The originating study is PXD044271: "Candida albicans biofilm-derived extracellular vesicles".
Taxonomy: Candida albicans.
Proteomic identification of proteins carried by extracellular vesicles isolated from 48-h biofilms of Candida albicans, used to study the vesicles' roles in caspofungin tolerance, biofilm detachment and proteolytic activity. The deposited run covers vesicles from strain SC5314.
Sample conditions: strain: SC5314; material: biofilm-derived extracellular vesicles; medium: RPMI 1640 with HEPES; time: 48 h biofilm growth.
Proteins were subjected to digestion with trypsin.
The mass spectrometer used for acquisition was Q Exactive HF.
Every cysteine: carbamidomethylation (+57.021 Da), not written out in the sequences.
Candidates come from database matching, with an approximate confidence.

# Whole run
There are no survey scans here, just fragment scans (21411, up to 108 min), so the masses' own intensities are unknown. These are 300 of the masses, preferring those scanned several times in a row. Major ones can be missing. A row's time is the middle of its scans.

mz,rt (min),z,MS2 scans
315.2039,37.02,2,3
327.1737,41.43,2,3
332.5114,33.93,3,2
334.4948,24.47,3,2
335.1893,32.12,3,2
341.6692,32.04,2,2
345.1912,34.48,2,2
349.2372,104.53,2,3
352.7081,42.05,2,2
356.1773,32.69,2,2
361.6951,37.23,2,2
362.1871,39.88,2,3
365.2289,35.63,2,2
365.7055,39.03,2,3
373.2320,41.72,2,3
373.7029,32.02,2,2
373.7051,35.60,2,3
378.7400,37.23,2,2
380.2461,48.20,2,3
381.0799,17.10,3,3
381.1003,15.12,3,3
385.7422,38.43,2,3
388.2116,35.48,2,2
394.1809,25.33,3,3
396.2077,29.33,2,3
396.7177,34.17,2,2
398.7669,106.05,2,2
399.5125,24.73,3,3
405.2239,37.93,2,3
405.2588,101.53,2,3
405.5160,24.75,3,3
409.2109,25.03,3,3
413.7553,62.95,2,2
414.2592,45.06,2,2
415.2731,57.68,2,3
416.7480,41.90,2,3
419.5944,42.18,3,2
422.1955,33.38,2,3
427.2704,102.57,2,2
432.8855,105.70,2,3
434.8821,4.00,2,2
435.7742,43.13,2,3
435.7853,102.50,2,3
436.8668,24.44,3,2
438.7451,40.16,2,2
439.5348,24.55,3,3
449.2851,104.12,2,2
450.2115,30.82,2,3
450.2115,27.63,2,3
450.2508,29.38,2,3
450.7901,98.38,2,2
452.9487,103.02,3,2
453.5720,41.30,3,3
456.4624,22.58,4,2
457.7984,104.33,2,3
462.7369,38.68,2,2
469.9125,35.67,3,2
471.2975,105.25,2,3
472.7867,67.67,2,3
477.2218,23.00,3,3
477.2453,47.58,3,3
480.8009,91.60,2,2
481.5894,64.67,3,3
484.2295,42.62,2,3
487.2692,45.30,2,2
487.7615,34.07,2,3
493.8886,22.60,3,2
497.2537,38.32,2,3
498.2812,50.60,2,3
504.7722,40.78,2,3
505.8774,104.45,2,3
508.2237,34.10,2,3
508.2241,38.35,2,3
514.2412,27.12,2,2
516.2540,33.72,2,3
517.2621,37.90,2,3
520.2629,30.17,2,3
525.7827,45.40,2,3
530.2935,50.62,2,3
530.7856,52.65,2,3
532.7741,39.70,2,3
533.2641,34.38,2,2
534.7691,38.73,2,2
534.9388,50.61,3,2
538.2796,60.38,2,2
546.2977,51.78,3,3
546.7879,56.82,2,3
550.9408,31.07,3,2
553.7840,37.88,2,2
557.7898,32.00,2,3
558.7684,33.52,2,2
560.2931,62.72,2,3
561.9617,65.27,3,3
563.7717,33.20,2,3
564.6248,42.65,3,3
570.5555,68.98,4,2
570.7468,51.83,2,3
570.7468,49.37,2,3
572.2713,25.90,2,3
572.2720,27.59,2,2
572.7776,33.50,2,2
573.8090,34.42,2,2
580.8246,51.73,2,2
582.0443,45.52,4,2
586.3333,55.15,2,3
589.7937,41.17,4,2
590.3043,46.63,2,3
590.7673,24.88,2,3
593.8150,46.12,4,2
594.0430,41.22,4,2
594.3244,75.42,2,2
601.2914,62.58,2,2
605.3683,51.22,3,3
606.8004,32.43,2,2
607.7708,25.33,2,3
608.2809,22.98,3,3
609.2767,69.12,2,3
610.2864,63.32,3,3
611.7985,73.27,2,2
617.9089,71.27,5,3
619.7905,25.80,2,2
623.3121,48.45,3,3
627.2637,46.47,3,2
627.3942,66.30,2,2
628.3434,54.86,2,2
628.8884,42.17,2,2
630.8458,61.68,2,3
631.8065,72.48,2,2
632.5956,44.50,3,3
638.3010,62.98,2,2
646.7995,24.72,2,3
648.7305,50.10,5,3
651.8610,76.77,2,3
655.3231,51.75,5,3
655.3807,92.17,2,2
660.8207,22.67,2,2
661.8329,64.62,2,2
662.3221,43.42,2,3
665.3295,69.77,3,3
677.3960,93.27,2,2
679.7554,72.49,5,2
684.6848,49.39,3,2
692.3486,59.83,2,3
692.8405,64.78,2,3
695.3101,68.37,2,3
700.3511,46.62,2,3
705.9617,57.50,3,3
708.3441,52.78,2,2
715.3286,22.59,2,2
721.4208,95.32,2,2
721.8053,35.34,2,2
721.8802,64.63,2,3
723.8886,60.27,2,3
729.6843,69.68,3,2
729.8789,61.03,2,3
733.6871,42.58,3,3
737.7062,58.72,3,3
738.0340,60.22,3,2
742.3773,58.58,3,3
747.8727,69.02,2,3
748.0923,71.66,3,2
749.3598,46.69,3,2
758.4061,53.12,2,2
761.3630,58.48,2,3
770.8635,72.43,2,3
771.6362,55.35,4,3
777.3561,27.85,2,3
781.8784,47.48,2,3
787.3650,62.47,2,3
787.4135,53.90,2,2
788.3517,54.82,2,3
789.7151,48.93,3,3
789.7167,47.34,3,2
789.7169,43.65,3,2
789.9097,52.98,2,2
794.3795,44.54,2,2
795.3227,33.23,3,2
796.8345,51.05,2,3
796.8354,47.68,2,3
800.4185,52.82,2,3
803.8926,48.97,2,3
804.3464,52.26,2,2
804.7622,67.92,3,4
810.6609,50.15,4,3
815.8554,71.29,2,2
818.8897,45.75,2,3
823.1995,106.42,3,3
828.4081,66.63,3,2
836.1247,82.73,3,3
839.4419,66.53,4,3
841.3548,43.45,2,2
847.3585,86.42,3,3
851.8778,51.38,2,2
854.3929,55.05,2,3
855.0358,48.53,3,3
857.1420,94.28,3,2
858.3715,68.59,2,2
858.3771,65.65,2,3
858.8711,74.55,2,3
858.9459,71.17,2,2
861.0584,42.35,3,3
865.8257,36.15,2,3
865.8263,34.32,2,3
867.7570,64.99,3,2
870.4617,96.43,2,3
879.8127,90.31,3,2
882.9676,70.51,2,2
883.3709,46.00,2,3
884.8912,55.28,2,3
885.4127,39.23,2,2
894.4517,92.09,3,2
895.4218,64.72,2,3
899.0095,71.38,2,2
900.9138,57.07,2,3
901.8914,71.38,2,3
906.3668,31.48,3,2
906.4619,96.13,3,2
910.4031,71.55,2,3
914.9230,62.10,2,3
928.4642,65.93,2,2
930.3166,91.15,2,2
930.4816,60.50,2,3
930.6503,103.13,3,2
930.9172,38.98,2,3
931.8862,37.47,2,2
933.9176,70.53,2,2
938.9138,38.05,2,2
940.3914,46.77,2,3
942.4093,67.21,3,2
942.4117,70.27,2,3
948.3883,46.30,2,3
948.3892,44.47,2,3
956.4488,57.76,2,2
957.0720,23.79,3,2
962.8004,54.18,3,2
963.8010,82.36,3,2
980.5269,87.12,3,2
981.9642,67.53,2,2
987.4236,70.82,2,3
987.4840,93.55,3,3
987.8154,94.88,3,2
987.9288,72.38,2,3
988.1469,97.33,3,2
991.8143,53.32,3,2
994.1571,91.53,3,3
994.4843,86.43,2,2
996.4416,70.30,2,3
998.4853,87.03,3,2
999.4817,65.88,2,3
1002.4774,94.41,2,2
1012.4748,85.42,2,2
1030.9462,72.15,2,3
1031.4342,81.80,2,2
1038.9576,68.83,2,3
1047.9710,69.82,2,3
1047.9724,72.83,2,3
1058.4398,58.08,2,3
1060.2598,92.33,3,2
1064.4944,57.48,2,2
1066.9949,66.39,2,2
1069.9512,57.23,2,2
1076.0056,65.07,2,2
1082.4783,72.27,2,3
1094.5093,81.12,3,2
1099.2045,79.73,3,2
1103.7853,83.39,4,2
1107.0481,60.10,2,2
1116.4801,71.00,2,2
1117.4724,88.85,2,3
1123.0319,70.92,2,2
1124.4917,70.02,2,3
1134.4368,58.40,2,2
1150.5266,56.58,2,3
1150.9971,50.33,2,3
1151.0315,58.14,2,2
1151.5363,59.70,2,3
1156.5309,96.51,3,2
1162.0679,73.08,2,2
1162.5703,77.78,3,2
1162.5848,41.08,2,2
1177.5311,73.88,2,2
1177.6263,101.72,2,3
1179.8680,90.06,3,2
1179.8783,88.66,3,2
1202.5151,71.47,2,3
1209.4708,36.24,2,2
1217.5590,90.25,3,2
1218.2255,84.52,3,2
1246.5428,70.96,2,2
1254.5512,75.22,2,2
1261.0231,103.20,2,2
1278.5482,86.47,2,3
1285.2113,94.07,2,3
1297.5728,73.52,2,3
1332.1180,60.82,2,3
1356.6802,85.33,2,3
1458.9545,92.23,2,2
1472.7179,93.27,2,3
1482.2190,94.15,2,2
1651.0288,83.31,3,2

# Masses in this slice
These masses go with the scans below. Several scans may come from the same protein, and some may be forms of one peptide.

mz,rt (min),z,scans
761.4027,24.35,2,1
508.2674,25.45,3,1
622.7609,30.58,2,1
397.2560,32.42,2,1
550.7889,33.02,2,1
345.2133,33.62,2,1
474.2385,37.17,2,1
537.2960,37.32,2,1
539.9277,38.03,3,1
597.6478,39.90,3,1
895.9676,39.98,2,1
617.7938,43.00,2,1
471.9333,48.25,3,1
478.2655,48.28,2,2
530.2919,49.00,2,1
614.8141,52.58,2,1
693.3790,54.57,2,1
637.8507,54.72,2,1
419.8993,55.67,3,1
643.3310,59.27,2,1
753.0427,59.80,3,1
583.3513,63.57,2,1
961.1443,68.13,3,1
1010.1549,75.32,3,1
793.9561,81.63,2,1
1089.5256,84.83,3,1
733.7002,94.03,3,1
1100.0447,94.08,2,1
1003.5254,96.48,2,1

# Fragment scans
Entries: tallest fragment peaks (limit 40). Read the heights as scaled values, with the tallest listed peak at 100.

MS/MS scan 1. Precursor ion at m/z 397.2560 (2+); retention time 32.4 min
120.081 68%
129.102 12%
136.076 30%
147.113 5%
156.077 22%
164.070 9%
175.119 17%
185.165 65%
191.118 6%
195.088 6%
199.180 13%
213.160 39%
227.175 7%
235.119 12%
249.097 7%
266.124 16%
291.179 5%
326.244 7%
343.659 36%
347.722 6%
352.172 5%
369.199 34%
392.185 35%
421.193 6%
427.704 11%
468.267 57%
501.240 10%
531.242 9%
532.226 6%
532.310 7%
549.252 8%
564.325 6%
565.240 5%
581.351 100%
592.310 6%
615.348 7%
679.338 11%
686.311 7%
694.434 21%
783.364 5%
Possible identities:
1. VLLVGHR | 0.98
From: Cytochrome b-c1 complex reductase subunit, mitochondrial (COR1, A0A1D8PP59)
Peak identities: 175.119 [y1], 185.165 [a2], 195.088 [GH internal], 199.180 [LL-CO internal], 213.160 [b2], 227.175 [LL internal], 291.179 [y5^2+], 326.244 [b3], 347.722 [y6^2+], 352.172 [y3-NH3], 369.199 [y3], 468.267 [y4], 564.325 [y5-NH3], 581.351 [y5], 694.434 [y6]

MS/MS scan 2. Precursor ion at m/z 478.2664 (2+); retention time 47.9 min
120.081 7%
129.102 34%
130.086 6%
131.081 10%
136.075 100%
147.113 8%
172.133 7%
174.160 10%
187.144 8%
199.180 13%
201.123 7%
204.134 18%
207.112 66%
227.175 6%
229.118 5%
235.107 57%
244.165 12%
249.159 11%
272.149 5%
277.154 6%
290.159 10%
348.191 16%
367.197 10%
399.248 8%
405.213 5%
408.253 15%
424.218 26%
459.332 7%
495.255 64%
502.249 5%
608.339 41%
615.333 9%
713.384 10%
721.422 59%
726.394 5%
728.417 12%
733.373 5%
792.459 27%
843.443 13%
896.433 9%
Possible identities:
1. YALIAGYGK | 0.99
From: Lipid-binding protein (PIL1, A0A1D8PDD1)
Peak identities: 129.102 [y1-H2O], 130.086 [y1-NH3], 136.075 [imm Y], 147.113 [y1], 199.180 [LI-CO internal], 204.134 [y2], 207.112 [a2], 227.175 [LI internal], 235.107 [b2], 348.191 [b3], 367.197 [y3], 405.213 [IAGY internal], 424.218 [y4], 495.255 [y5], 608.339 [y6], 721.422 [y7], 792.459 [y8]

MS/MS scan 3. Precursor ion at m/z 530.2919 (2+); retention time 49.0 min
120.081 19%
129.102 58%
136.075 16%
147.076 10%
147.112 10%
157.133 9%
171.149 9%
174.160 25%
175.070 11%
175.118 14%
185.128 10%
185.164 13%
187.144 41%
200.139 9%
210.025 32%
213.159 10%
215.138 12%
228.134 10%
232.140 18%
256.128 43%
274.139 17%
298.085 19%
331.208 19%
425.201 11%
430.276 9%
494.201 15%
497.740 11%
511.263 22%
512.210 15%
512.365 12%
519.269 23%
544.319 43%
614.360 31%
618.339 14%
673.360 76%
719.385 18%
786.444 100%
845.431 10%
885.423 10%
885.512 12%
Possible identities:
1. SSVLENVVGR | 0.99
From: Vacuolar protein sorting-associated protein 1 (VPS1, A0A1D8PN45)
Peak identities: 147.076 [a2], 175.070 [b2], 175.118 [y1], 185.164 [VL-CO internal], 213.159 [VL internal], 232.140 [y2], 256.128 [b3-H2O], 274.139 [b3], 331.208 [y3], 430.276 [y4], 544.319 [y5], 673.360 [y6], 786.444 [y7], 885.512 [y8]

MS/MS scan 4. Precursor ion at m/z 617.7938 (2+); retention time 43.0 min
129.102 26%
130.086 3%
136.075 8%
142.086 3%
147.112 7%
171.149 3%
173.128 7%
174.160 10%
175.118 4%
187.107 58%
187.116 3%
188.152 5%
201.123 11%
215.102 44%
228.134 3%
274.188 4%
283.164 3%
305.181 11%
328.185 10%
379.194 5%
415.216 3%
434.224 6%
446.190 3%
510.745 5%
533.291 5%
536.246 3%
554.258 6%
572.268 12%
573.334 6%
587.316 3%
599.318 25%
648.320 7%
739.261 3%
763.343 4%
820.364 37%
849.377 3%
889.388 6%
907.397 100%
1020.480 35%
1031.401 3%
Possible identities:
1. DVISGDDVESAK | 0.99
From: IPO4/5-like TPR repeats domain-containing protein (CAALFM_C105630CA, A0A1D8PDL7)
Peak identities: 129.102 [y1-H2O], 130.086 [y1-NH3], 147.112 [y1], 187.107 [a2], 201.123 [y2-NH3], 215.102 [b2], 305.181 [y3], 328.185 [b3], 415.216 [b4], 434.224 [y4], 510.745 [y10^2+], 533.291 [y5], 648.320 [y6], 763.343 [y7], 820.364 [y8], 889.388 [y9-H2O], 907.397 [y9], 1020.480 [y10]

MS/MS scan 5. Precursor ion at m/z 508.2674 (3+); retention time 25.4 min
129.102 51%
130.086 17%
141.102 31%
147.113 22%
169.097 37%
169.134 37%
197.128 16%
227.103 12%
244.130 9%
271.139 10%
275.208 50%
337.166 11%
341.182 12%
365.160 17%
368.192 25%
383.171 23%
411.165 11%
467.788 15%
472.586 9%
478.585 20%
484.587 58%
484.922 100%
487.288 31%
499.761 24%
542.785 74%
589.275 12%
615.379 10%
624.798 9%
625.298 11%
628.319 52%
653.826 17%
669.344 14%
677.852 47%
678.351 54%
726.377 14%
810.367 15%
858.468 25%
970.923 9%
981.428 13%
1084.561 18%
Possible identities:
1. APVGNPEGADKPN(deam)KK | 0.99
From: Fructose-bisphosphate aldolase (FBA1, Q9URB4)
Peak identities: 129.102 [y1-H2O], 130.086 [y1-NH3], 141.102 [a2], 147.113 [y1], 169.097 [b2], 169.134 [PV-CO internal], 197.128 [PV internal], 227.103 [PE internal], 244.130 [DK internal], 271.139 [VGN internal], 275.208 [y2], 341.182 [DKP internal], 368.192 [PVGN internal], 484.587 [y14^3+], 484.922 [y14^3+ iso1], 487.288 [y4], 542.785 [y10^2+], 615.379 [y5], 624.798 [b13^2+], 625.298 [b13^2+ iso1], 628.319 [y12^2+], 669.344 [y13-NH3^2+], 677.852 [y13^2+], 678.351 [y13^2+ iso1], 726.377 [y14^2+], 858.468 [y8], 1084.561 [y10]

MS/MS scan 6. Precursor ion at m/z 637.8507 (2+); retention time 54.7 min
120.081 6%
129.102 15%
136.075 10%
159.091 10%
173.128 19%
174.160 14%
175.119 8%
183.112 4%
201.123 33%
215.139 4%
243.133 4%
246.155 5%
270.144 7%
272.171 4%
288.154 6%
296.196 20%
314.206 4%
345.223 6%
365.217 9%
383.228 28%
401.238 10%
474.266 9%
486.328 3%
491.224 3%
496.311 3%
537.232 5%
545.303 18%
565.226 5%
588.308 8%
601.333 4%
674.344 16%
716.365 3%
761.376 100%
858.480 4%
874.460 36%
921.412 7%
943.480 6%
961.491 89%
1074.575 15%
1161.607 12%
Possible identities:
1. LSISISEAEVAR | 0.99
From: Cytochrome b-c1 complex reductase subunit, mitochondrial (COR1, A0A1D8PP59)
Peak identities: 173.128 [a2], 175.119 [y1], 183.112 [b2-H2O], 201.123 [b2], 246.155 [y2], 270.144 [SIS-H2O internal], 288.154 [SIS internal], 296.196 [b3-H2O], 314.206 [b3], 345.223 [y3], 383.228 [b4-H2O], 401.238 [b4], 474.266 [y4], 496.311 [b5-H2O], 545.303 [y5], 674.344 [y6], 761.376 [y7], 874.460 [y8], 943.480 [y9-H2O], 961.491 [y9], 1074.575 [y10], 1161.607 [y11]

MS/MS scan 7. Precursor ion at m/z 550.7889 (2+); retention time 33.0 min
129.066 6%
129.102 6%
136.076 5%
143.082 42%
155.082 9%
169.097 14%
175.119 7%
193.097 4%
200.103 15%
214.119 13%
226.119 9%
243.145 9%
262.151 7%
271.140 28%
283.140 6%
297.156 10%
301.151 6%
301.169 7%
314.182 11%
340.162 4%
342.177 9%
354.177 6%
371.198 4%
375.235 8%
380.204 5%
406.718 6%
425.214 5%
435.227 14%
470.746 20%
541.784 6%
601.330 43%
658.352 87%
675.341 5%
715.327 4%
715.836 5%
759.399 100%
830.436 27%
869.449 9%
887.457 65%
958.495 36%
Possible identities:
1. AAAGATGPELSR | 0.99
From: Lipid-binding protein (PIL1, A0A1D8PDD1)
Peak identities: 129.066 [AG internal], 143.082 [b2], 155.082 [GP internal], 175.119 [y1], 200.103 [AAG internal], 214.119 [b3], 243.145 [a4], 262.151 [y2], 271.140 [b4], 301.151 [AGAT internal], 314.182 [a5], 342.177 [b5], 371.198 [y7-H2O^2+], 375.235 [y3], 380.204 [y7^2+], 406.718 [y8-H2O^2+], 425.214 [b6-H2O], 435.227 [y9-H2O^2+], 470.746 [y10-H2O^2+], 541.784 [prec-H2O^2+], 601.330 [y5], 658.352 [y6], 759.399 [y7], 830.436 [y8], 869.449 [y9-H2O], 887.457 [y9], 958.495 [y10]

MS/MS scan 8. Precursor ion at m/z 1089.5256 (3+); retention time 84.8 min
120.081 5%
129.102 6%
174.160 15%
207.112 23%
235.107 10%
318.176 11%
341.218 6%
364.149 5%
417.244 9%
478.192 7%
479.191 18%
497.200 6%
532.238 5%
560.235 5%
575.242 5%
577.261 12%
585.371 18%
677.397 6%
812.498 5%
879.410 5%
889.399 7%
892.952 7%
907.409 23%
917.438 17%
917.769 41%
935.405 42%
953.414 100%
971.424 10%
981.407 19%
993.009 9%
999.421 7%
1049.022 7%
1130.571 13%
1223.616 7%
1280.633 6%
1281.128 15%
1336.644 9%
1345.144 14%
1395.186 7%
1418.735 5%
Possible identities:
1. SFENVENWFQTVTQHANEDAQIFLVGNK via the M+1 peak | 0.90
From: Ras-related protein SEC4 (SEC4, P0CY31)
Peak identities: 120.081 [imm F], 129.102 [y1-H2O], 207.112 [a2], 235.107 [b2], 318.176 [y3], 364.149 [b3], 417.244 [y4], 478.192 [b4], 560.235 [b5-NH3], 577.261 [b5], 677.397 [y6], 892.952 [y16^2+], 993.009 [y18^2+], 1130.571 [y20^2+], 1223.616 [y21^2+], 1280.633 [y22^2+], 1281.128 [y22^2+ iso1], 1336.644 [y23-NH3^2+], 1345.144 [y23^2+], 1418.735 [y13]

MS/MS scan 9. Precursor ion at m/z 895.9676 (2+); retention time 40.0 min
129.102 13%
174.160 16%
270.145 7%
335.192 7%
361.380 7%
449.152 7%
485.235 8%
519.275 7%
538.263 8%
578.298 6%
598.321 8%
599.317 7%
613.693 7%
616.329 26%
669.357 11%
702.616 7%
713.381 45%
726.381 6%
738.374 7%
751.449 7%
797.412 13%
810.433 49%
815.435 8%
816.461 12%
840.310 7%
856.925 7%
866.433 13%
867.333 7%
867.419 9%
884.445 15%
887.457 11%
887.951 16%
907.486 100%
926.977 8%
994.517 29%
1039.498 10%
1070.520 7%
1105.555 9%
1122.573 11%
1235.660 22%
Possible identities:
1. APTASQLQSPPPPPSSTK | 0.99
From: Lipid-binding protein (PIL1, A0A1D8PDD1)
Peak identities: 129.102 [y1-H2O], 270.145 [b3], 335.192 [y3], 485.235 [PTASQ internal], 519.275 [y5], 538.263 [b6-H2O], 598.321 [y6-H2O], 616.329 [y6], 669.357 [b7], 713.381 [y7], 797.412 [b8], 810.433 [y8], 866.433 [b9-H2O], 867.419 [b9-NH3], 884.445 [b9], 887.457 [prec-NH3^2+], 907.486 [y9], 994.517 [y10], 1105.555 [y11-NH3], 1122.573 [y11], 1235.660 [y12]

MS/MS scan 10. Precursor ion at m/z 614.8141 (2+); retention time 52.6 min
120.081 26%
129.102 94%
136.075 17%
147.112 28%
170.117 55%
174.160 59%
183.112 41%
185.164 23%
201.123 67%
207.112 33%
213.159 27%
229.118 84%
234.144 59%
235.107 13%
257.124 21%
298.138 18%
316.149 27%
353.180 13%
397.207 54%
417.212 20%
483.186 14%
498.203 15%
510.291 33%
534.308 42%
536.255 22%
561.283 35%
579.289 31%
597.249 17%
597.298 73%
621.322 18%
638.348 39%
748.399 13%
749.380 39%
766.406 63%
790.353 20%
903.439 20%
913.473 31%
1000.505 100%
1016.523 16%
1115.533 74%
Possible identities:
1. LDSFQQLYSK | 0.99
From: Small ribosomal subunit protein eS7 (RPS7A, Q5AJ93)
Peak identities: 120.081 [imm F], 129.102 [y1-H2O], 136.075 [imm Y], 147.112 [y1], 201.123 [a2], 207.112 [SF-CO internal], 229.118 [b2], 234.144 [y2], 235.107 [SF internal], 257.124 [QQ internal], 298.138 [b3-H2O], 316.149 [b3], 397.207 [y3], 510.291 [y4], 621.322 [y5-NH3], 638.348 [y5], 748.399 [y6-H2O], 749.380 [y6-NH3], 766.406 [y6], 913.473 [y7], 1000.505 [y8], 1115.533 [y9]

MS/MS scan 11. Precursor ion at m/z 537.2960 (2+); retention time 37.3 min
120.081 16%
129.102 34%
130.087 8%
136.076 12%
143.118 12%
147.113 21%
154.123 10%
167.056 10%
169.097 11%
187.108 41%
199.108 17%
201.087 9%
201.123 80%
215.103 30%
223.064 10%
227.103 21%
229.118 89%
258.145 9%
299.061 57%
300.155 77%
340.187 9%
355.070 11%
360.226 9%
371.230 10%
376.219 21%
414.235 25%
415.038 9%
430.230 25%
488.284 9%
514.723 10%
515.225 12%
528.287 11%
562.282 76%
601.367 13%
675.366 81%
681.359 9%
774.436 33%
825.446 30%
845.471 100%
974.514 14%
Possible identities:
1. VEAVLGETQK | 0.99
From: 2-oxoglutarate dehydrogenase, mitochondrial (KGD1, A0A1D8PJ26)
Peak identities: 129.102 [y1-H2O], 130.087 [y1-NH3], 147.113 [y1], 201.087 [EA internal], 201.123 [a2], 229.118 [b2], 258.145 [y2-NH3], 300.155 [b3], 376.219 [y3], 414.235 [y8-H2O^2+], 528.287 [prec-H2O^2+], 562.282 [y5], 675.366 [y6], 774.436 [y7], 845.471 [y8], 974.514 [y9]

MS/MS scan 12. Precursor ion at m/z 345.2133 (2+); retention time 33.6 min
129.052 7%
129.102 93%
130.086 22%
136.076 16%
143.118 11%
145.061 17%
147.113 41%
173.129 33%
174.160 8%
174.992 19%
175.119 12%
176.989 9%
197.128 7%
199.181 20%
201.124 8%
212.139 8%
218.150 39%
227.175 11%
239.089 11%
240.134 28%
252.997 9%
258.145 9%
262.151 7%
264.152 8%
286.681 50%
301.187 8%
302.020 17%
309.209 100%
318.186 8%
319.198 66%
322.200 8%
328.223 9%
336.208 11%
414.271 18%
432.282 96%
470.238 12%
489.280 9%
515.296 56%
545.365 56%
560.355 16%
Possible identities:
1. GSLLTAK | 0.90
From: Cytochrome b-c1 complex reductase subunit, mitochondrial (COR1, A0A1D8PP59)
Peak identities: 129.102 [y1-H2O], 130.086 [y1-NH3], 145.061 [b2], 147.113 [y1], 199.181 [LL-CO internal], 201.124 [y2-NH3], 218.150 [y2], 227.175 [LL internal], 240.134 [b3-H2O], 258.145 [b3], 301.187 [y3-H2O], 319.198 [y3], 328.223 [LLT internal], 336.208 [prec-H2O^2+], 414.271 [y4-H2O], 432.282 [y4], 545.365 [y5]

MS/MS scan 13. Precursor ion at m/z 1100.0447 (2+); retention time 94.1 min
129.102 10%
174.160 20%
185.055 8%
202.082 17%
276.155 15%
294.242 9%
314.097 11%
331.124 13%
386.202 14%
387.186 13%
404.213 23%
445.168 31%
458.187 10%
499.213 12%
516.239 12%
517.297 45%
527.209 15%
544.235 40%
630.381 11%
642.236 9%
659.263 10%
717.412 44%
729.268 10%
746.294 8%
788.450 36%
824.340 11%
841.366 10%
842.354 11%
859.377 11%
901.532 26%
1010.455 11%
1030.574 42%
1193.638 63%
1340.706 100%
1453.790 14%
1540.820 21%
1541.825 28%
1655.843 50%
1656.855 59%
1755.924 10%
Possible identities:
1. SNENVDSIFYELASIIQEK | 0.99
From: Ras-related protein SEC4 (SEC4, P0CY31)
Peak identities: 129.102 [y1-H2O], 185.055 [b2-NH3], 202.082 [b2], 276.155 [y2], 314.097 [b3-NH3], 331.124 [b3], 386.202 [y3-H2O], 387.186 [y3-NH3], 404.213 [y3], 445.168 [b4], 458.187 [ENVD internal], 516.239 [a5], 517.297 [y4], 527.209 [b5-NH3], 544.235 [b5], 630.381 [y5], 642.236 [b6-NH3], 659.263 [b6], 717.412 [y6], 729.268 [b7-NH3], 746.294 [b7], 788.450 [y7], 841.366 [b8-H2O], 842.354 [b8-NH3], 859.377 [b8], 901.532 [y8], 1030.574 [y9], 1193.638 [y10], 1340.706 [y11], 1453.790 [y12], 1540.820 [y13], 1541.825 [y13 iso1], 1655.843 [y14], 1656.855 [y14 iso1]

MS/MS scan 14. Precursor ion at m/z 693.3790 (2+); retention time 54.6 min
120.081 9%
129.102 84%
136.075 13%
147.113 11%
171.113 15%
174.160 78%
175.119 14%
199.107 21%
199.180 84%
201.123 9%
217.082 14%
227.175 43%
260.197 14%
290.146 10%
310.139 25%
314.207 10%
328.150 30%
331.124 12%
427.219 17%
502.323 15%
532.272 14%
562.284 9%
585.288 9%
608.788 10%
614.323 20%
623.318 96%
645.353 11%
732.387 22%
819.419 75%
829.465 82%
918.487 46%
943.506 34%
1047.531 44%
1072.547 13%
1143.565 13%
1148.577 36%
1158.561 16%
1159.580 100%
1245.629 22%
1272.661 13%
Possible identities:
1. ILSENPTELELK | 0.99
From: Small ribosomal subunit protein eS7 (RPS7A, Q5AJ93)
Peak identities: 129.102 [y1-H2O], 147.113 [y1], 199.180 [a2], 227.175 [b2], 260.197 [y2], 310.139 [PTE-H2O internal], 314.207 [b3], 328.150 [PTE internal], 331.124 [SEN internal], 502.323 [y4], 829.465 [y7], 943.506 [y8], 1072.547 [y9], 1159.580 [y10], 1272.661 [y11]
Probable co-eluting peptide: AAPTEVSSILEDR [z=2] - 175.119 [y1], 290.146 [y2], 532.272 [y4], 645.353 [y5], 732.387 [y6], 819.419 [y7], 918.487 [y8], 1047.531 [y9], 1148.577 [y10], 1245.629 [y11]

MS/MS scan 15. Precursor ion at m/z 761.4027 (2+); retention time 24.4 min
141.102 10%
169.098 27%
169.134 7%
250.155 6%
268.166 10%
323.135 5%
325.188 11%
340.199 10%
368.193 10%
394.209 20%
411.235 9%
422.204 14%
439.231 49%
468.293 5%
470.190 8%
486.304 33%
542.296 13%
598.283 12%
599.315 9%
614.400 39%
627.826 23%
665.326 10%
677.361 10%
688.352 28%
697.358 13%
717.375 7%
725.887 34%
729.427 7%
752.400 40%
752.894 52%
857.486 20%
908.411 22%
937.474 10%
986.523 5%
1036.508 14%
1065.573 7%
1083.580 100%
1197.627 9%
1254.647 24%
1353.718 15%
Against scan 5, the neutral mass is about 0.99 Da lighter. The peaks in common include scan 5's b2. Moved by the same mass, divided by the ion's charge: scan 5's y4 to 486.304, y5 to 614.400, y8 to 857.486, y10 to 1083.580, y10^2+ to 542.296.
Possible identities:
1. APVGNPEGADKPNKK | 0.99
From: Fructose-bisphosphate aldolase (FBA1, Q9URB4)
Peak identities: 141.102 [a2], 169.098 [b2], 250.155 [b3-H2O], 268.166 [b3], 325.188 [b4], 340.199 [KPN internal], 368.193 [PVGN internal], 411.235 [a5], 422.204 [b5-NH3], 439.231 [b5], 468.293 [y4-H2O], 470.190 [PEGAD internal], 486.304 [y4], 542.296 [y10^2+], 598.283 [PEGADK internal], 599.315 [y11^2+], 614.400 [y5], 627.826 [y12^2+], 665.326 [b7], 677.361 [y13^2+], 688.352 [b14^2+], 717.375 [y14-NH3^2+], 725.887 [y14^2+], 729.427 [y6], 752.400 [prec-H2O^2+], 752.894 [prec-NH3^2+], 857.486 [y8], 908.411 [b10], 986.523 [y9], 1036.508 [b11], 1065.573 [y10-H2O], 1083.580 [y10], 1197.627 [y11], 1254.647 [y12], 1353.718 [y13]

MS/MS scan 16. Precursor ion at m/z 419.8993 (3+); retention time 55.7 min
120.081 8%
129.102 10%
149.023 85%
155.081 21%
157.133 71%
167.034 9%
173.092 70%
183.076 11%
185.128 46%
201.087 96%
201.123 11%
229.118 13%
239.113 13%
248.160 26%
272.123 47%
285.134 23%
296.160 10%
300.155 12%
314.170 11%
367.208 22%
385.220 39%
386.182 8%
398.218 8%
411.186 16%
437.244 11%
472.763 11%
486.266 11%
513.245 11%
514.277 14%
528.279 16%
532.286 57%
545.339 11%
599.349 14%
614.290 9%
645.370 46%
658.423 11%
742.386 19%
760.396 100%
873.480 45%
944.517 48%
Possible identities:
1. IAEALDIFHTK | 0.99
From: Fructose-bisphosphate aldolase (FBA1, Q9URB4)
Peak identities: 120.081 [imm F], 129.102 [y1-H2O], 157.133 [a2], 173.092 [AE-CO internal], 183.076 [AE-H2O internal], 185.128 [b2], 201.087 [AE internal], 201.123 [LD-CO internal], 229.118 [LD internal], 239.113 [HT internal], 248.160 [y2], 272.123 [AEA internal], 285.134 [FH internal], 296.160 [b3-H2O], 300.155 [ALD internal], 314.170 [b3], 367.208 [y3-H2O], 385.220 [y3], 386.182 [FHT internal], 398.218 [IFH internal], 437.244 [y7^2+], 472.763 [y8^2+], 513.245 [DIFH internal], 514.277 [y4-H2O], 528.279 [y9-H2O^2+], 532.286 [y4], 645.370 [y5], 742.386 [y6-H2O], 760.396 [y6], 944.517 [y8]

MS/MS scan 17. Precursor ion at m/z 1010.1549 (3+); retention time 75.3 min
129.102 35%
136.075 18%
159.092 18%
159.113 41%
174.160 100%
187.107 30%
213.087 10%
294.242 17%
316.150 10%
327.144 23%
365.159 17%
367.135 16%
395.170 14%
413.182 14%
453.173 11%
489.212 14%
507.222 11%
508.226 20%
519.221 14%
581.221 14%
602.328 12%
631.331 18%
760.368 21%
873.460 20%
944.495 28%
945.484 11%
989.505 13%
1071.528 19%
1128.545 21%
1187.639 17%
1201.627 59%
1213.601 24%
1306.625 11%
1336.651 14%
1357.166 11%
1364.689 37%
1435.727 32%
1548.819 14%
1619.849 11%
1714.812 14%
Possible identities:
1. SVETGEGIDYATGEALAYGSLALEGYHVR | 0.99
From: 2-oxoglutarate dehydrogenase, mitochondrial (KGD1, A0A1D8PJ26)
Peak identities: 136.075 [imm Y], 159.113 [a2], 187.107 [b2], 316.150 [b3], 631.331 [y5], 760.368 [y6], 873.460 [y7], 944.495 [y8], 945.484 [y18-NH3^2+], 989.505 [y19^2+], 1128.545 [y21^2+], 1201.627 [y11], 1213.601 [y23^2+], 1306.625 [y25^2+], 1357.166 [y26^2+], 1364.689 [y12], 1435.727 [y13], 1548.819 [y14], 1619.849 [y15]

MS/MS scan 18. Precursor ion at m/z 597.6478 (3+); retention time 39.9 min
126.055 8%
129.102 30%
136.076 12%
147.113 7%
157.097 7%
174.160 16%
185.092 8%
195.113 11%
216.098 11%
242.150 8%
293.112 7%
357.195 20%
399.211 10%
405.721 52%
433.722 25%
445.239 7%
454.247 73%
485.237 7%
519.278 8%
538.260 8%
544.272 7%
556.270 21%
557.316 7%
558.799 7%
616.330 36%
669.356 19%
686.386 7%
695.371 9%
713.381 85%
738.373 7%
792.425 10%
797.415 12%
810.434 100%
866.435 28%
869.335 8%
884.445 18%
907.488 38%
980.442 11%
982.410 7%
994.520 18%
Same neutral mass as scan 9, in a different charge state and at about the same time. Shared peaks include scan 9's b8, b9, y5, y6, y7, y8, y9 and y10.
Possible identities:
1. APTASQLQSPPPPPSSTK | 0.99
From: Lipid-binding protein (PIL1, A0A1D8PDD1)
Peak identities: 129.102 [y1-H2O], 147.113 [y1], 157.097 [SP-CO internal], 185.092 [SP internal], 195.113 [PP internal], 216.098 [SQ internal], 242.150 [a3], 357.195 [y7^2+], 405.721 [y8^2+], 445.239 [y9-H2O^2+], 454.247 [y9^2+], 485.237 [PTASQ internal], 519.278 [y5], 538.260 [b6-H2O], 556.270 [b6], 616.330 [y6], 669.356 [b7], 695.371 [y7-H2O], 713.381 [y7], 792.425 [y8-H2O], 797.415 [b8], 810.434 [y8], 866.435 [b9-H2O], 884.445 [b9], 907.488 [y9], 994.520 [y10]

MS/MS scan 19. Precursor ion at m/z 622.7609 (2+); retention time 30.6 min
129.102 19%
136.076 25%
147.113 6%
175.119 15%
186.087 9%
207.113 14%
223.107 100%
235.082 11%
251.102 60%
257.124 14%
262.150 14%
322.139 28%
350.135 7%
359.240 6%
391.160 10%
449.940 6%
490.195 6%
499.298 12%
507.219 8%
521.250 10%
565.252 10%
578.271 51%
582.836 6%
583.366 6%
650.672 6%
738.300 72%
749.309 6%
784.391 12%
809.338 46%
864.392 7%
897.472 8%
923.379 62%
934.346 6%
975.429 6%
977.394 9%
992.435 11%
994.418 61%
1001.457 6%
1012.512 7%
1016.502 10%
Possible identities:
1. SYANACGCVSR | 0.99
From: IPO4/5-like TPR repeats domain-containing protein (CAALFM_C105630CA, A0A1D8PDL7)
Peak identities: 136.076 [imm Y], 175.119 [y1], 186.087 [AN internal], 223.107 [a2], 251.102 [b2], 257.124 [ANA internal], 262.150 [y2], 322.139 [b3], 490.195 [b5-NH3], 507.219 [b5], 521.250 [y4], 578.271 [y5], 738.300 [y6], 809.338 [y7], 923.379 [y8], 977.394 [y9-NH3], 994.418 [y9]

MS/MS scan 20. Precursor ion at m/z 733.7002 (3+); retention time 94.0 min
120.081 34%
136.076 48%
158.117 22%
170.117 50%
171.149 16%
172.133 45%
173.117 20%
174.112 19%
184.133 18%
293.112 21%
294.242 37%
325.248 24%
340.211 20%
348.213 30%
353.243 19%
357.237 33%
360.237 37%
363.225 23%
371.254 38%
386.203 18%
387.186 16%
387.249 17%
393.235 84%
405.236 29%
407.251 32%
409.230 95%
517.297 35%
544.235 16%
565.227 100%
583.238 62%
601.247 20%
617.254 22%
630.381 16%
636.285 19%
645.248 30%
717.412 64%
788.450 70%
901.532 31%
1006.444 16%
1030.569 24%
The same neutral mass as scan 13, at another charge and at about the same time. Shared peaks include scan 13's b5, y4, y5, y6, y7, y8 and y9.
Possible identities:
1. SNENVDSIFYELASIIQEK | 0.90
From: Ras-related protein SEC4 (SEC4, P0CY31)
Peak identities: 120.081 [imm F], 136.076 [imm Y], 386.203 [y3-H2O], 387.186 [y3-NH3], 517.297 [y4], 544.235 [b5], 630.381 [y5], 717.412 [y6], 788.450 [y7], 901.532 [y8], 1006.444 [b9], 1030.569 [y9]

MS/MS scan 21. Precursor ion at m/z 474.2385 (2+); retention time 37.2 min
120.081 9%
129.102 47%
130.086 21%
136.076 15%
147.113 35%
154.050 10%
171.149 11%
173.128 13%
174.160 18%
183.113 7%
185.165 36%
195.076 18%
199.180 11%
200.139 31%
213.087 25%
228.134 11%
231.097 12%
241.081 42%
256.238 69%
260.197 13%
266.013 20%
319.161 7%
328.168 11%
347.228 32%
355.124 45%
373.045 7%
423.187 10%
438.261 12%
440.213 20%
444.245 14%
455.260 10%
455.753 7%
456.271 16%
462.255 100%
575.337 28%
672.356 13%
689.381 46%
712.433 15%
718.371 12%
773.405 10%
Possible identities:
1. EENIDSLK | 0.99
From: IPO4/5-like TPR repeats domain-containing protein (CAALFM_C105630CA, A0A1D8PDL7)
Peak identities: 129.102 [y1-H2O], 130.086 [y1-NH3], 147.113 [y1], 200.139 [NI-CO internal], 228.134 [NI internal], 231.097 [a2], 241.081 [b2-H2O], 260.197 [y2], 347.228 [y3], 355.124 [b3-H2O], 444.245 [y4-H2O], 462.255 [y4], 575.337 [y5], 672.356 [y6-NH3], 689.381 [y6]

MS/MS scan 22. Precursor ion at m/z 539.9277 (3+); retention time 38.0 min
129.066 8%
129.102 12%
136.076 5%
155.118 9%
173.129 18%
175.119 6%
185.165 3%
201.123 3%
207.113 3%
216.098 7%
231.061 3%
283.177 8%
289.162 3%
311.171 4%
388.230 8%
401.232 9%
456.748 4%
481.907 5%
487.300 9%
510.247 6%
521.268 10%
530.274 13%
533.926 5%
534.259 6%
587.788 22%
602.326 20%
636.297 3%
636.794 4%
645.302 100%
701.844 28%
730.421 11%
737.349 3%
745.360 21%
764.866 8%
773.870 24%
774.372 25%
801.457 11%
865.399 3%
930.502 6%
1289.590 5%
Possible identities:
1. AGSIDDEEAKDVVNR | 0.99
From: IPO4/5-like TPR repeats domain-containing protein (CAALFM_C105630CA, A0A1D8PDL7)
Peak identities: 129.066 [b2], 173.129 [SI-CO internal], 175.119 [y1], 201.123 [SI internal], 216.098 [b3], 231.061 [DD internal], 289.162 [y2], 311.171 [b4-H2O], 388.230 [y3], 401.232 [y7^2+], 456.748 [y8-H2O^2+], 487.300 [y4], 521.268 [y9-H2O^2+], 530.274 [y9^2+], 533.926 [prec-H2O^3+], 534.259 [prec-NH3^3+], 587.788 [y10^2+], 602.326 [y5], 636.297 [y11-H2O^2+], 636.794 [y11-NH3^2+], 645.302 [y11^2+], 701.844 [y12^2+], 730.421 [y6], 745.360 [y13^2+], 764.866 [y14-H2O^2+], 773.870 [y14^2+], 774.372 [y14^2+ iso1], 801.457 [y7], 930.502 [y8], 1289.590 [y11]

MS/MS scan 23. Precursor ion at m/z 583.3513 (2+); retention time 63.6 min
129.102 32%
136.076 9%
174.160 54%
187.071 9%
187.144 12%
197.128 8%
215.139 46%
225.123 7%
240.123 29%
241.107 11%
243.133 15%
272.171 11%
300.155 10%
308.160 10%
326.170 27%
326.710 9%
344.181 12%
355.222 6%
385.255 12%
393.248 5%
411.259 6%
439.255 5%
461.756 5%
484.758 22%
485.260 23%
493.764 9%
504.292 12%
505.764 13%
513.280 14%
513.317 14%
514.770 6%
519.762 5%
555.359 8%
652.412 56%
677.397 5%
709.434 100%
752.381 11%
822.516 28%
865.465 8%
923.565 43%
Possible identities:
1. EITLGPGILPR | 0.99
From: 2-oxoglutarate dehydrogenase, mitochondrial (KGD1, A0A1D8PJ26)
Peak identities: 215.139 [a2], 225.123 [b2-H2O], 243.133 [b2], 272.171 [y2], 326.170 [b3-H2O], 326.710 [y6^2+], 344.181 [b3], 355.222 [y7^2+], 385.255 [y3], 439.255 [b4-H2O], 555.359 [y5], 652.412 [y6], 709.434 [y7], 822.516 [y8], 923.565 [y9]

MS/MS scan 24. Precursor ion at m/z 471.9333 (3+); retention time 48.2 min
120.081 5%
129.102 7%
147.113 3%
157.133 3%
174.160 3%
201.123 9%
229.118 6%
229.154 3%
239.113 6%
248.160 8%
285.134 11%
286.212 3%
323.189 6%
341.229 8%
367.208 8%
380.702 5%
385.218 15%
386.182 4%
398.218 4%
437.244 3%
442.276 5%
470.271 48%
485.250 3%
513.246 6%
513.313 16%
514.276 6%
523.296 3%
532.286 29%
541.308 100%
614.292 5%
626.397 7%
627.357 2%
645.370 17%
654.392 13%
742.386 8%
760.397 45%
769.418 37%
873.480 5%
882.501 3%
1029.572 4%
Compared with scan 16, the neutral mass is about 156.10 Da heavier. The peaks in common include that scan's y2, y3, y4, y5, y6 and y7^2+. Moved by the same mass: scan 16's b2 to 341.229 (b3 here), b3 to 470.271 (b4 here).
Possible identities:
1. RIAEALDIFHTK | 0.99
From: Fructose-bisphosphate aldolase (FBA1, Q9URB4)
Peak identities: 120.081 [imm F], 129.102 [y1-H2O], 147.113 [y1], 201.123 [LD-CO internal], 229.118 [LD internal], 239.113 [HT internal], 248.160 [y2], 285.134 [FH internal], 323.189 [y5^2+], 341.229 [b3], 367.208 [y3-H2O], 380.702 [y6^2+], 385.218 [y3], 386.182 [FHT internal], 398.218 [IFH internal], 437.244 [y7^2+], 442.276 [a4], 470.271 [b4], 513.246 [DIFH internal], 513.313 [a5], 514.276 [y4-H2O], 523.296 [b5-H2O], 532.286 [y4], 541.308 [b5], 626.397 [a6], 627.357 [y5-H2O], 645.370 [y5], 654.392 [b6], 742.386 [y6-H2O], 760.397 [y6], 769.418 [b7], 873.480 [y7], 882.501 [b8], 1029.572 [b9]

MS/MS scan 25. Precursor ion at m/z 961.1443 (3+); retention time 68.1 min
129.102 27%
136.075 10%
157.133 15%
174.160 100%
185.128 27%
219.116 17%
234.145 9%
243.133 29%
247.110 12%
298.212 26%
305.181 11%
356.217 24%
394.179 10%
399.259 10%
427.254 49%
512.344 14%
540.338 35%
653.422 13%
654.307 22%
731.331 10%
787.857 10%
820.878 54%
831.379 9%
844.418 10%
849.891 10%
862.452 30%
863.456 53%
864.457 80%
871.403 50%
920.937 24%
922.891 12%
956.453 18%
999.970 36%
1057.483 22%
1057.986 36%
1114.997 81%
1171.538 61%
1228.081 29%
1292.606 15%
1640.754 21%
Possible identities:
1. ALLELLDDSAVTPGETRPAYDGYEASK | 0.99
From: Lipid-binding protein (PIL1, A0A1D8PDD1)
Peak identities: 129.102 [y1-H2O], 136.075 [imm Y], 157.133 [a2], 185.128 [b2], 234.145 [y2], 243.133 [LE internal], 298.212 [b3], 305.181 [y3], 356.217 [LLE internal], 399.259 [a4], 427.254 [b4], 512.344 [a5], 540.338 [b5], 653.422 [b6], 654.307 [y6], 820.878 [y15^2+], 871.403 [y16^2+], 920.937 [y17^2+], 956.453 [y18^2+], 999.970 [y19^2+], 1057.483 [y20^2+], 1057.986 [y20^2+ iso1], 1114.997 [y21^2+], 1171.538 [y22^2+], 1228.081 [y23^2+], 1292.606 [y24^2+], 1640.754 [y15]

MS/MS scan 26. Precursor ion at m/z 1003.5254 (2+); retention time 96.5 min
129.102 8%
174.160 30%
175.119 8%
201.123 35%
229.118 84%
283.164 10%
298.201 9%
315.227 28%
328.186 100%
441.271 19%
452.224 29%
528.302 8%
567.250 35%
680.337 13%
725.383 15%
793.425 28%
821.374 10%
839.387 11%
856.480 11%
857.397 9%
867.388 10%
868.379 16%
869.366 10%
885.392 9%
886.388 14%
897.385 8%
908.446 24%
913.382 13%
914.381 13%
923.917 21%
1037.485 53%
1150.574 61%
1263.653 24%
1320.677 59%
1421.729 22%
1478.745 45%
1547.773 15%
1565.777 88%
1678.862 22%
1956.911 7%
Possible identities:
1. DIVISGTGLIEDLLDYNR | 0.99
From: Cytochrome b-c1 complex reductase subunit, mitochondrial (COR1, A0A1D8PP59)
Peak identities: 175.119 [y1], 201.123 [a2], 229.118 [b2], 328.186 [b3], 441.271 [b4], 452.224 [y3], 528.302 [b5], 567.250 [y4], 680.337 [y5], 725.383 [b8-H2O], 793.425 [y6], 856.480 [b9], 908.446 [y7], 1037.485 [y8], 1150.574 [y9], 1263.653 [y10], 1320.677 [y11], 1421.729 [y12], 1478.745 [y13], 1547.773 [y14-H2O], 1565.777 [y14], 1678.862 [y15]

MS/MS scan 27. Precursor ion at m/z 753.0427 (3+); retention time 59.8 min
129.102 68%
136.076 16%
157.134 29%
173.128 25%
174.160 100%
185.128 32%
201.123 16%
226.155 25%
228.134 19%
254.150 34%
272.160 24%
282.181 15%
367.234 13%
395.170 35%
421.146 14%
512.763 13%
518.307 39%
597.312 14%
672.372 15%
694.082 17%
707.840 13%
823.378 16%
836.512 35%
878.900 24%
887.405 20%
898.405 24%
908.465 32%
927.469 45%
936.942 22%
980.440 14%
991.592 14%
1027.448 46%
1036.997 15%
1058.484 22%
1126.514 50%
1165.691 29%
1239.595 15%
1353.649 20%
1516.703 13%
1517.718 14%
Possible identities:
1. LASIVQEYNIVESYNHYSK | 0.99
From: Cytochrome b-c1 complex reductase subunit, mitochondrial (COR1, A0A1D8PP59)
Peak identities: 129.102 [y1-H2O], 136.076 [imm Y], 157.134 [a2], 185.128 [b2], 254.150 [b3-H2O], 272.160 [b3], 367.234 [b4-H2O], 823.378 [y13^2+], 878.900 [y14-NH3^2+], 887.405 [y14^2+], 898.405 [y7], 936.942 [y15^2+], 1027.448 [y8], 1036.997 [y17^2+], 1126.514 [y9], 1239.595 [y10], 1353.649 [y11], 1516.703 [y12], 1517.718 [y12 iso1]

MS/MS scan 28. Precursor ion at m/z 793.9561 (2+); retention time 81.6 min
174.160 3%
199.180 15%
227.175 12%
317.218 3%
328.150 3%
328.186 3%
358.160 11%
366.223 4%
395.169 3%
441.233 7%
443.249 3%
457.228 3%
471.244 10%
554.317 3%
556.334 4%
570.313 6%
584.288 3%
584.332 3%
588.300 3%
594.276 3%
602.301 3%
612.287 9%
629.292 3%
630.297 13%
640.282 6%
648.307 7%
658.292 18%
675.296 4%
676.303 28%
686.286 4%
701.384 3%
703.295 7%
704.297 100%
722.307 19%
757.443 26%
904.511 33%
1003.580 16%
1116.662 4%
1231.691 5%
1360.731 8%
Possible identities:
1. ILEDLVFPTEIIGK | 0.99
From: Small ribosomal subunit protein eS7 (RPS7A, Q5AJ93)
Peak identities: 199.180 [a2], 227.175 [b2], 317.218 [y3], 328.150 [PTE internal], 328.186 [DLV internal], 358.160 [LED internal], 441.233 [PTEI internal], 443.249 [a4], 457.228 [EDLV internal], 471.244 [b4], 554.317 [PTEII internal], 556.334 [a5], 584.332 [b5], 757.443 [y7], 904.511 [y8], 1003.580 [y9], 1116.662 [y10], 1231.691 [y11], 1360.731 [y12]

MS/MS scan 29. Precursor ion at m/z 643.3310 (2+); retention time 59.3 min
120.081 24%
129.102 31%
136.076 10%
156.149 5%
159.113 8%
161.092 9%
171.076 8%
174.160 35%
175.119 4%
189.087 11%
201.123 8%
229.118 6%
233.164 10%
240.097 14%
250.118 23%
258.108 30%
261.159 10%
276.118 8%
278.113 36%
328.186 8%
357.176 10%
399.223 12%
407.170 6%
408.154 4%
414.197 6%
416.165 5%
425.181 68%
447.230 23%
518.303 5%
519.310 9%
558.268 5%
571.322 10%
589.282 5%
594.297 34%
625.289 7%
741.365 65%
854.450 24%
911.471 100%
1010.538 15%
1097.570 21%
Possible identities:
1. TSSVGLFFGAGSR | 0.99
From: Cytochrome b-c1 complex reductase subunit, mitochondrial (COR1, A0A1D8PP59)
Peak identities: 120.081 [imm F], 161.092 [a2], 171.076 [b2-H2O], 175.119 [y1], 189.087 [b2], 233.164 [LF-CO internal], 258.108 [b3-H2O], 261.159 [LF internal], 276.118 [b3], 357.176 [b4-H2O], 414.197 [b5-H2O], 447.230 [y5], 594.297 [y6], 741.365 [y7], 854.450 [y8], 911.471 [y9], 1010.538 [y10], 1097.570 [y11]

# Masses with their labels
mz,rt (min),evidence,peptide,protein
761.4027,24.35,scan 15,APVGNPEGADKPNKK,FBA1
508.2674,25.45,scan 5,APVGNPEGADKPN(deam)KK,FBA1
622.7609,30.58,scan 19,SYANACGCVSR,IPO4/5-like TPR repeats domain-containing protein (A0A1D8PDL7)
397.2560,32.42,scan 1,VLLVGHR,COR1
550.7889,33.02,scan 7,AAAGATGPELSR,PIL1
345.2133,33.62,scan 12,GSLLTAK,COR1
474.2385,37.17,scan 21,EENIDSLK,IPO4/5-like TPR repeats domain-containing protein (A0A1D8PDL7)
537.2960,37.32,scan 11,VEAVLGETQK,KGD1
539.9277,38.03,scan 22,AGSIDDEEAKDVVNR,IPO4/5-like TPR repeats domain-containing protein (A0A1D8PDL7)
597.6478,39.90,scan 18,APTASQLQSPPPPPSSTK,PIL1
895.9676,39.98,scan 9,APTASQLQSPPPPPSSTK,PIL1
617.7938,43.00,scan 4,DVISGDDVESAK,IPO4/5-like TPR repeats domain-containing protein (A0A1D8PDL7)
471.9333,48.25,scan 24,RIAEALDIFHTK,FBA1
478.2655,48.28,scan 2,YALIAGYGK,PIL1
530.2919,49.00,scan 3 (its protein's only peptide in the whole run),SSVLENVVGR,VPS1 (rests on one peptide)
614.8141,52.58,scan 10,LDSFQQLYSK,RPS7A
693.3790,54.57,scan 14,ILSENPTELELK,RPS7A
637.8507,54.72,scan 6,LSISISEAEVAR,COR1
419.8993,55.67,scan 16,IAEALDIFHTK,FBA1
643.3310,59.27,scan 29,TSSVGLFFGAGSR,COR1
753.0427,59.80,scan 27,LASIVQEYNIVESYNHYSK,COR1
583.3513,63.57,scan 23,EITLGPGILPR,KGD1
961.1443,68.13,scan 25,ALLELLDDSAVTPGETRPAYDGYEASK,PIL1
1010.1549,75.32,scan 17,SVETGEGIDYATGEALAYGSLALEGYHVR,KGD1
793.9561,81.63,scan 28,ILEDLVFPTEIIGK,RPS7A
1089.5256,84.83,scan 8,SFENVENWFQTVTQHANEDAQIFLVGNK via the M+1 peak,SEC4
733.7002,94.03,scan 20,SNENVDSIFYELASIIQEK,SEC4
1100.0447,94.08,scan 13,SNENVDSIFYELASIIQEK,SEC4
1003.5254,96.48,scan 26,DIVISGTGLIEDLLDYNR,COR1

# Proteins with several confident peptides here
- Scans 1, 6, 12, 26, 27 and 29: 6 peptides of Cytochrome b-c1 complex reductase subunit, mitochondrial (COR1, A0A1D8PP59). These scans cover residues 42-54, 78-84, 286-304, 338-349, 376-382 and 412-429 of its 439 residues.
- Scans 2, 7, 9, 18 and 25: 4 peptides of Lipid-binding protein (PIL1, A0A1D8PDD1). These scans cover residues 12-29, 45-56 and 213-248 of its 308 residues.
- Scans 4, 19, 21 and 22: 4 peptides of IPO4/5-like TPR repeats domain-containing protein (CAALFM_C105630CA, A0A1D8PDL7). These scans cover residues 223-234, 958-983 and 1065-1072 of its 1109 residues.
- Scans 5, 15, 16 and 24: 3 peptides of Fructose-bisphosphate aldolase (FBA1, Q9URB4). These scans cover residues 313-327 and 345-356 of its 359 residues.
- Scans 8, 13 and 20: 2 peptides of Ras-related protein SEC4 (SEC4, P0CY31). These scans cover residues 101-128 and 160-178 of its 210 residues.
- Scans 10, 14 and 28: 3 peptides of Small ribosomal subunit protein eS7 (RPS7A, Q5AJ93). These scans cover residues 5-16, 121-134 and 162-171 of its 186 residues.
- Scans 11, 17 and 23: 3 peptides of 2-oxoglutarate dehydrogenase, mitochondrial (KGD1, A0A1D8PJ26). These scans cover residues 165-175, 626-654 and 948-957 of its 996 residues.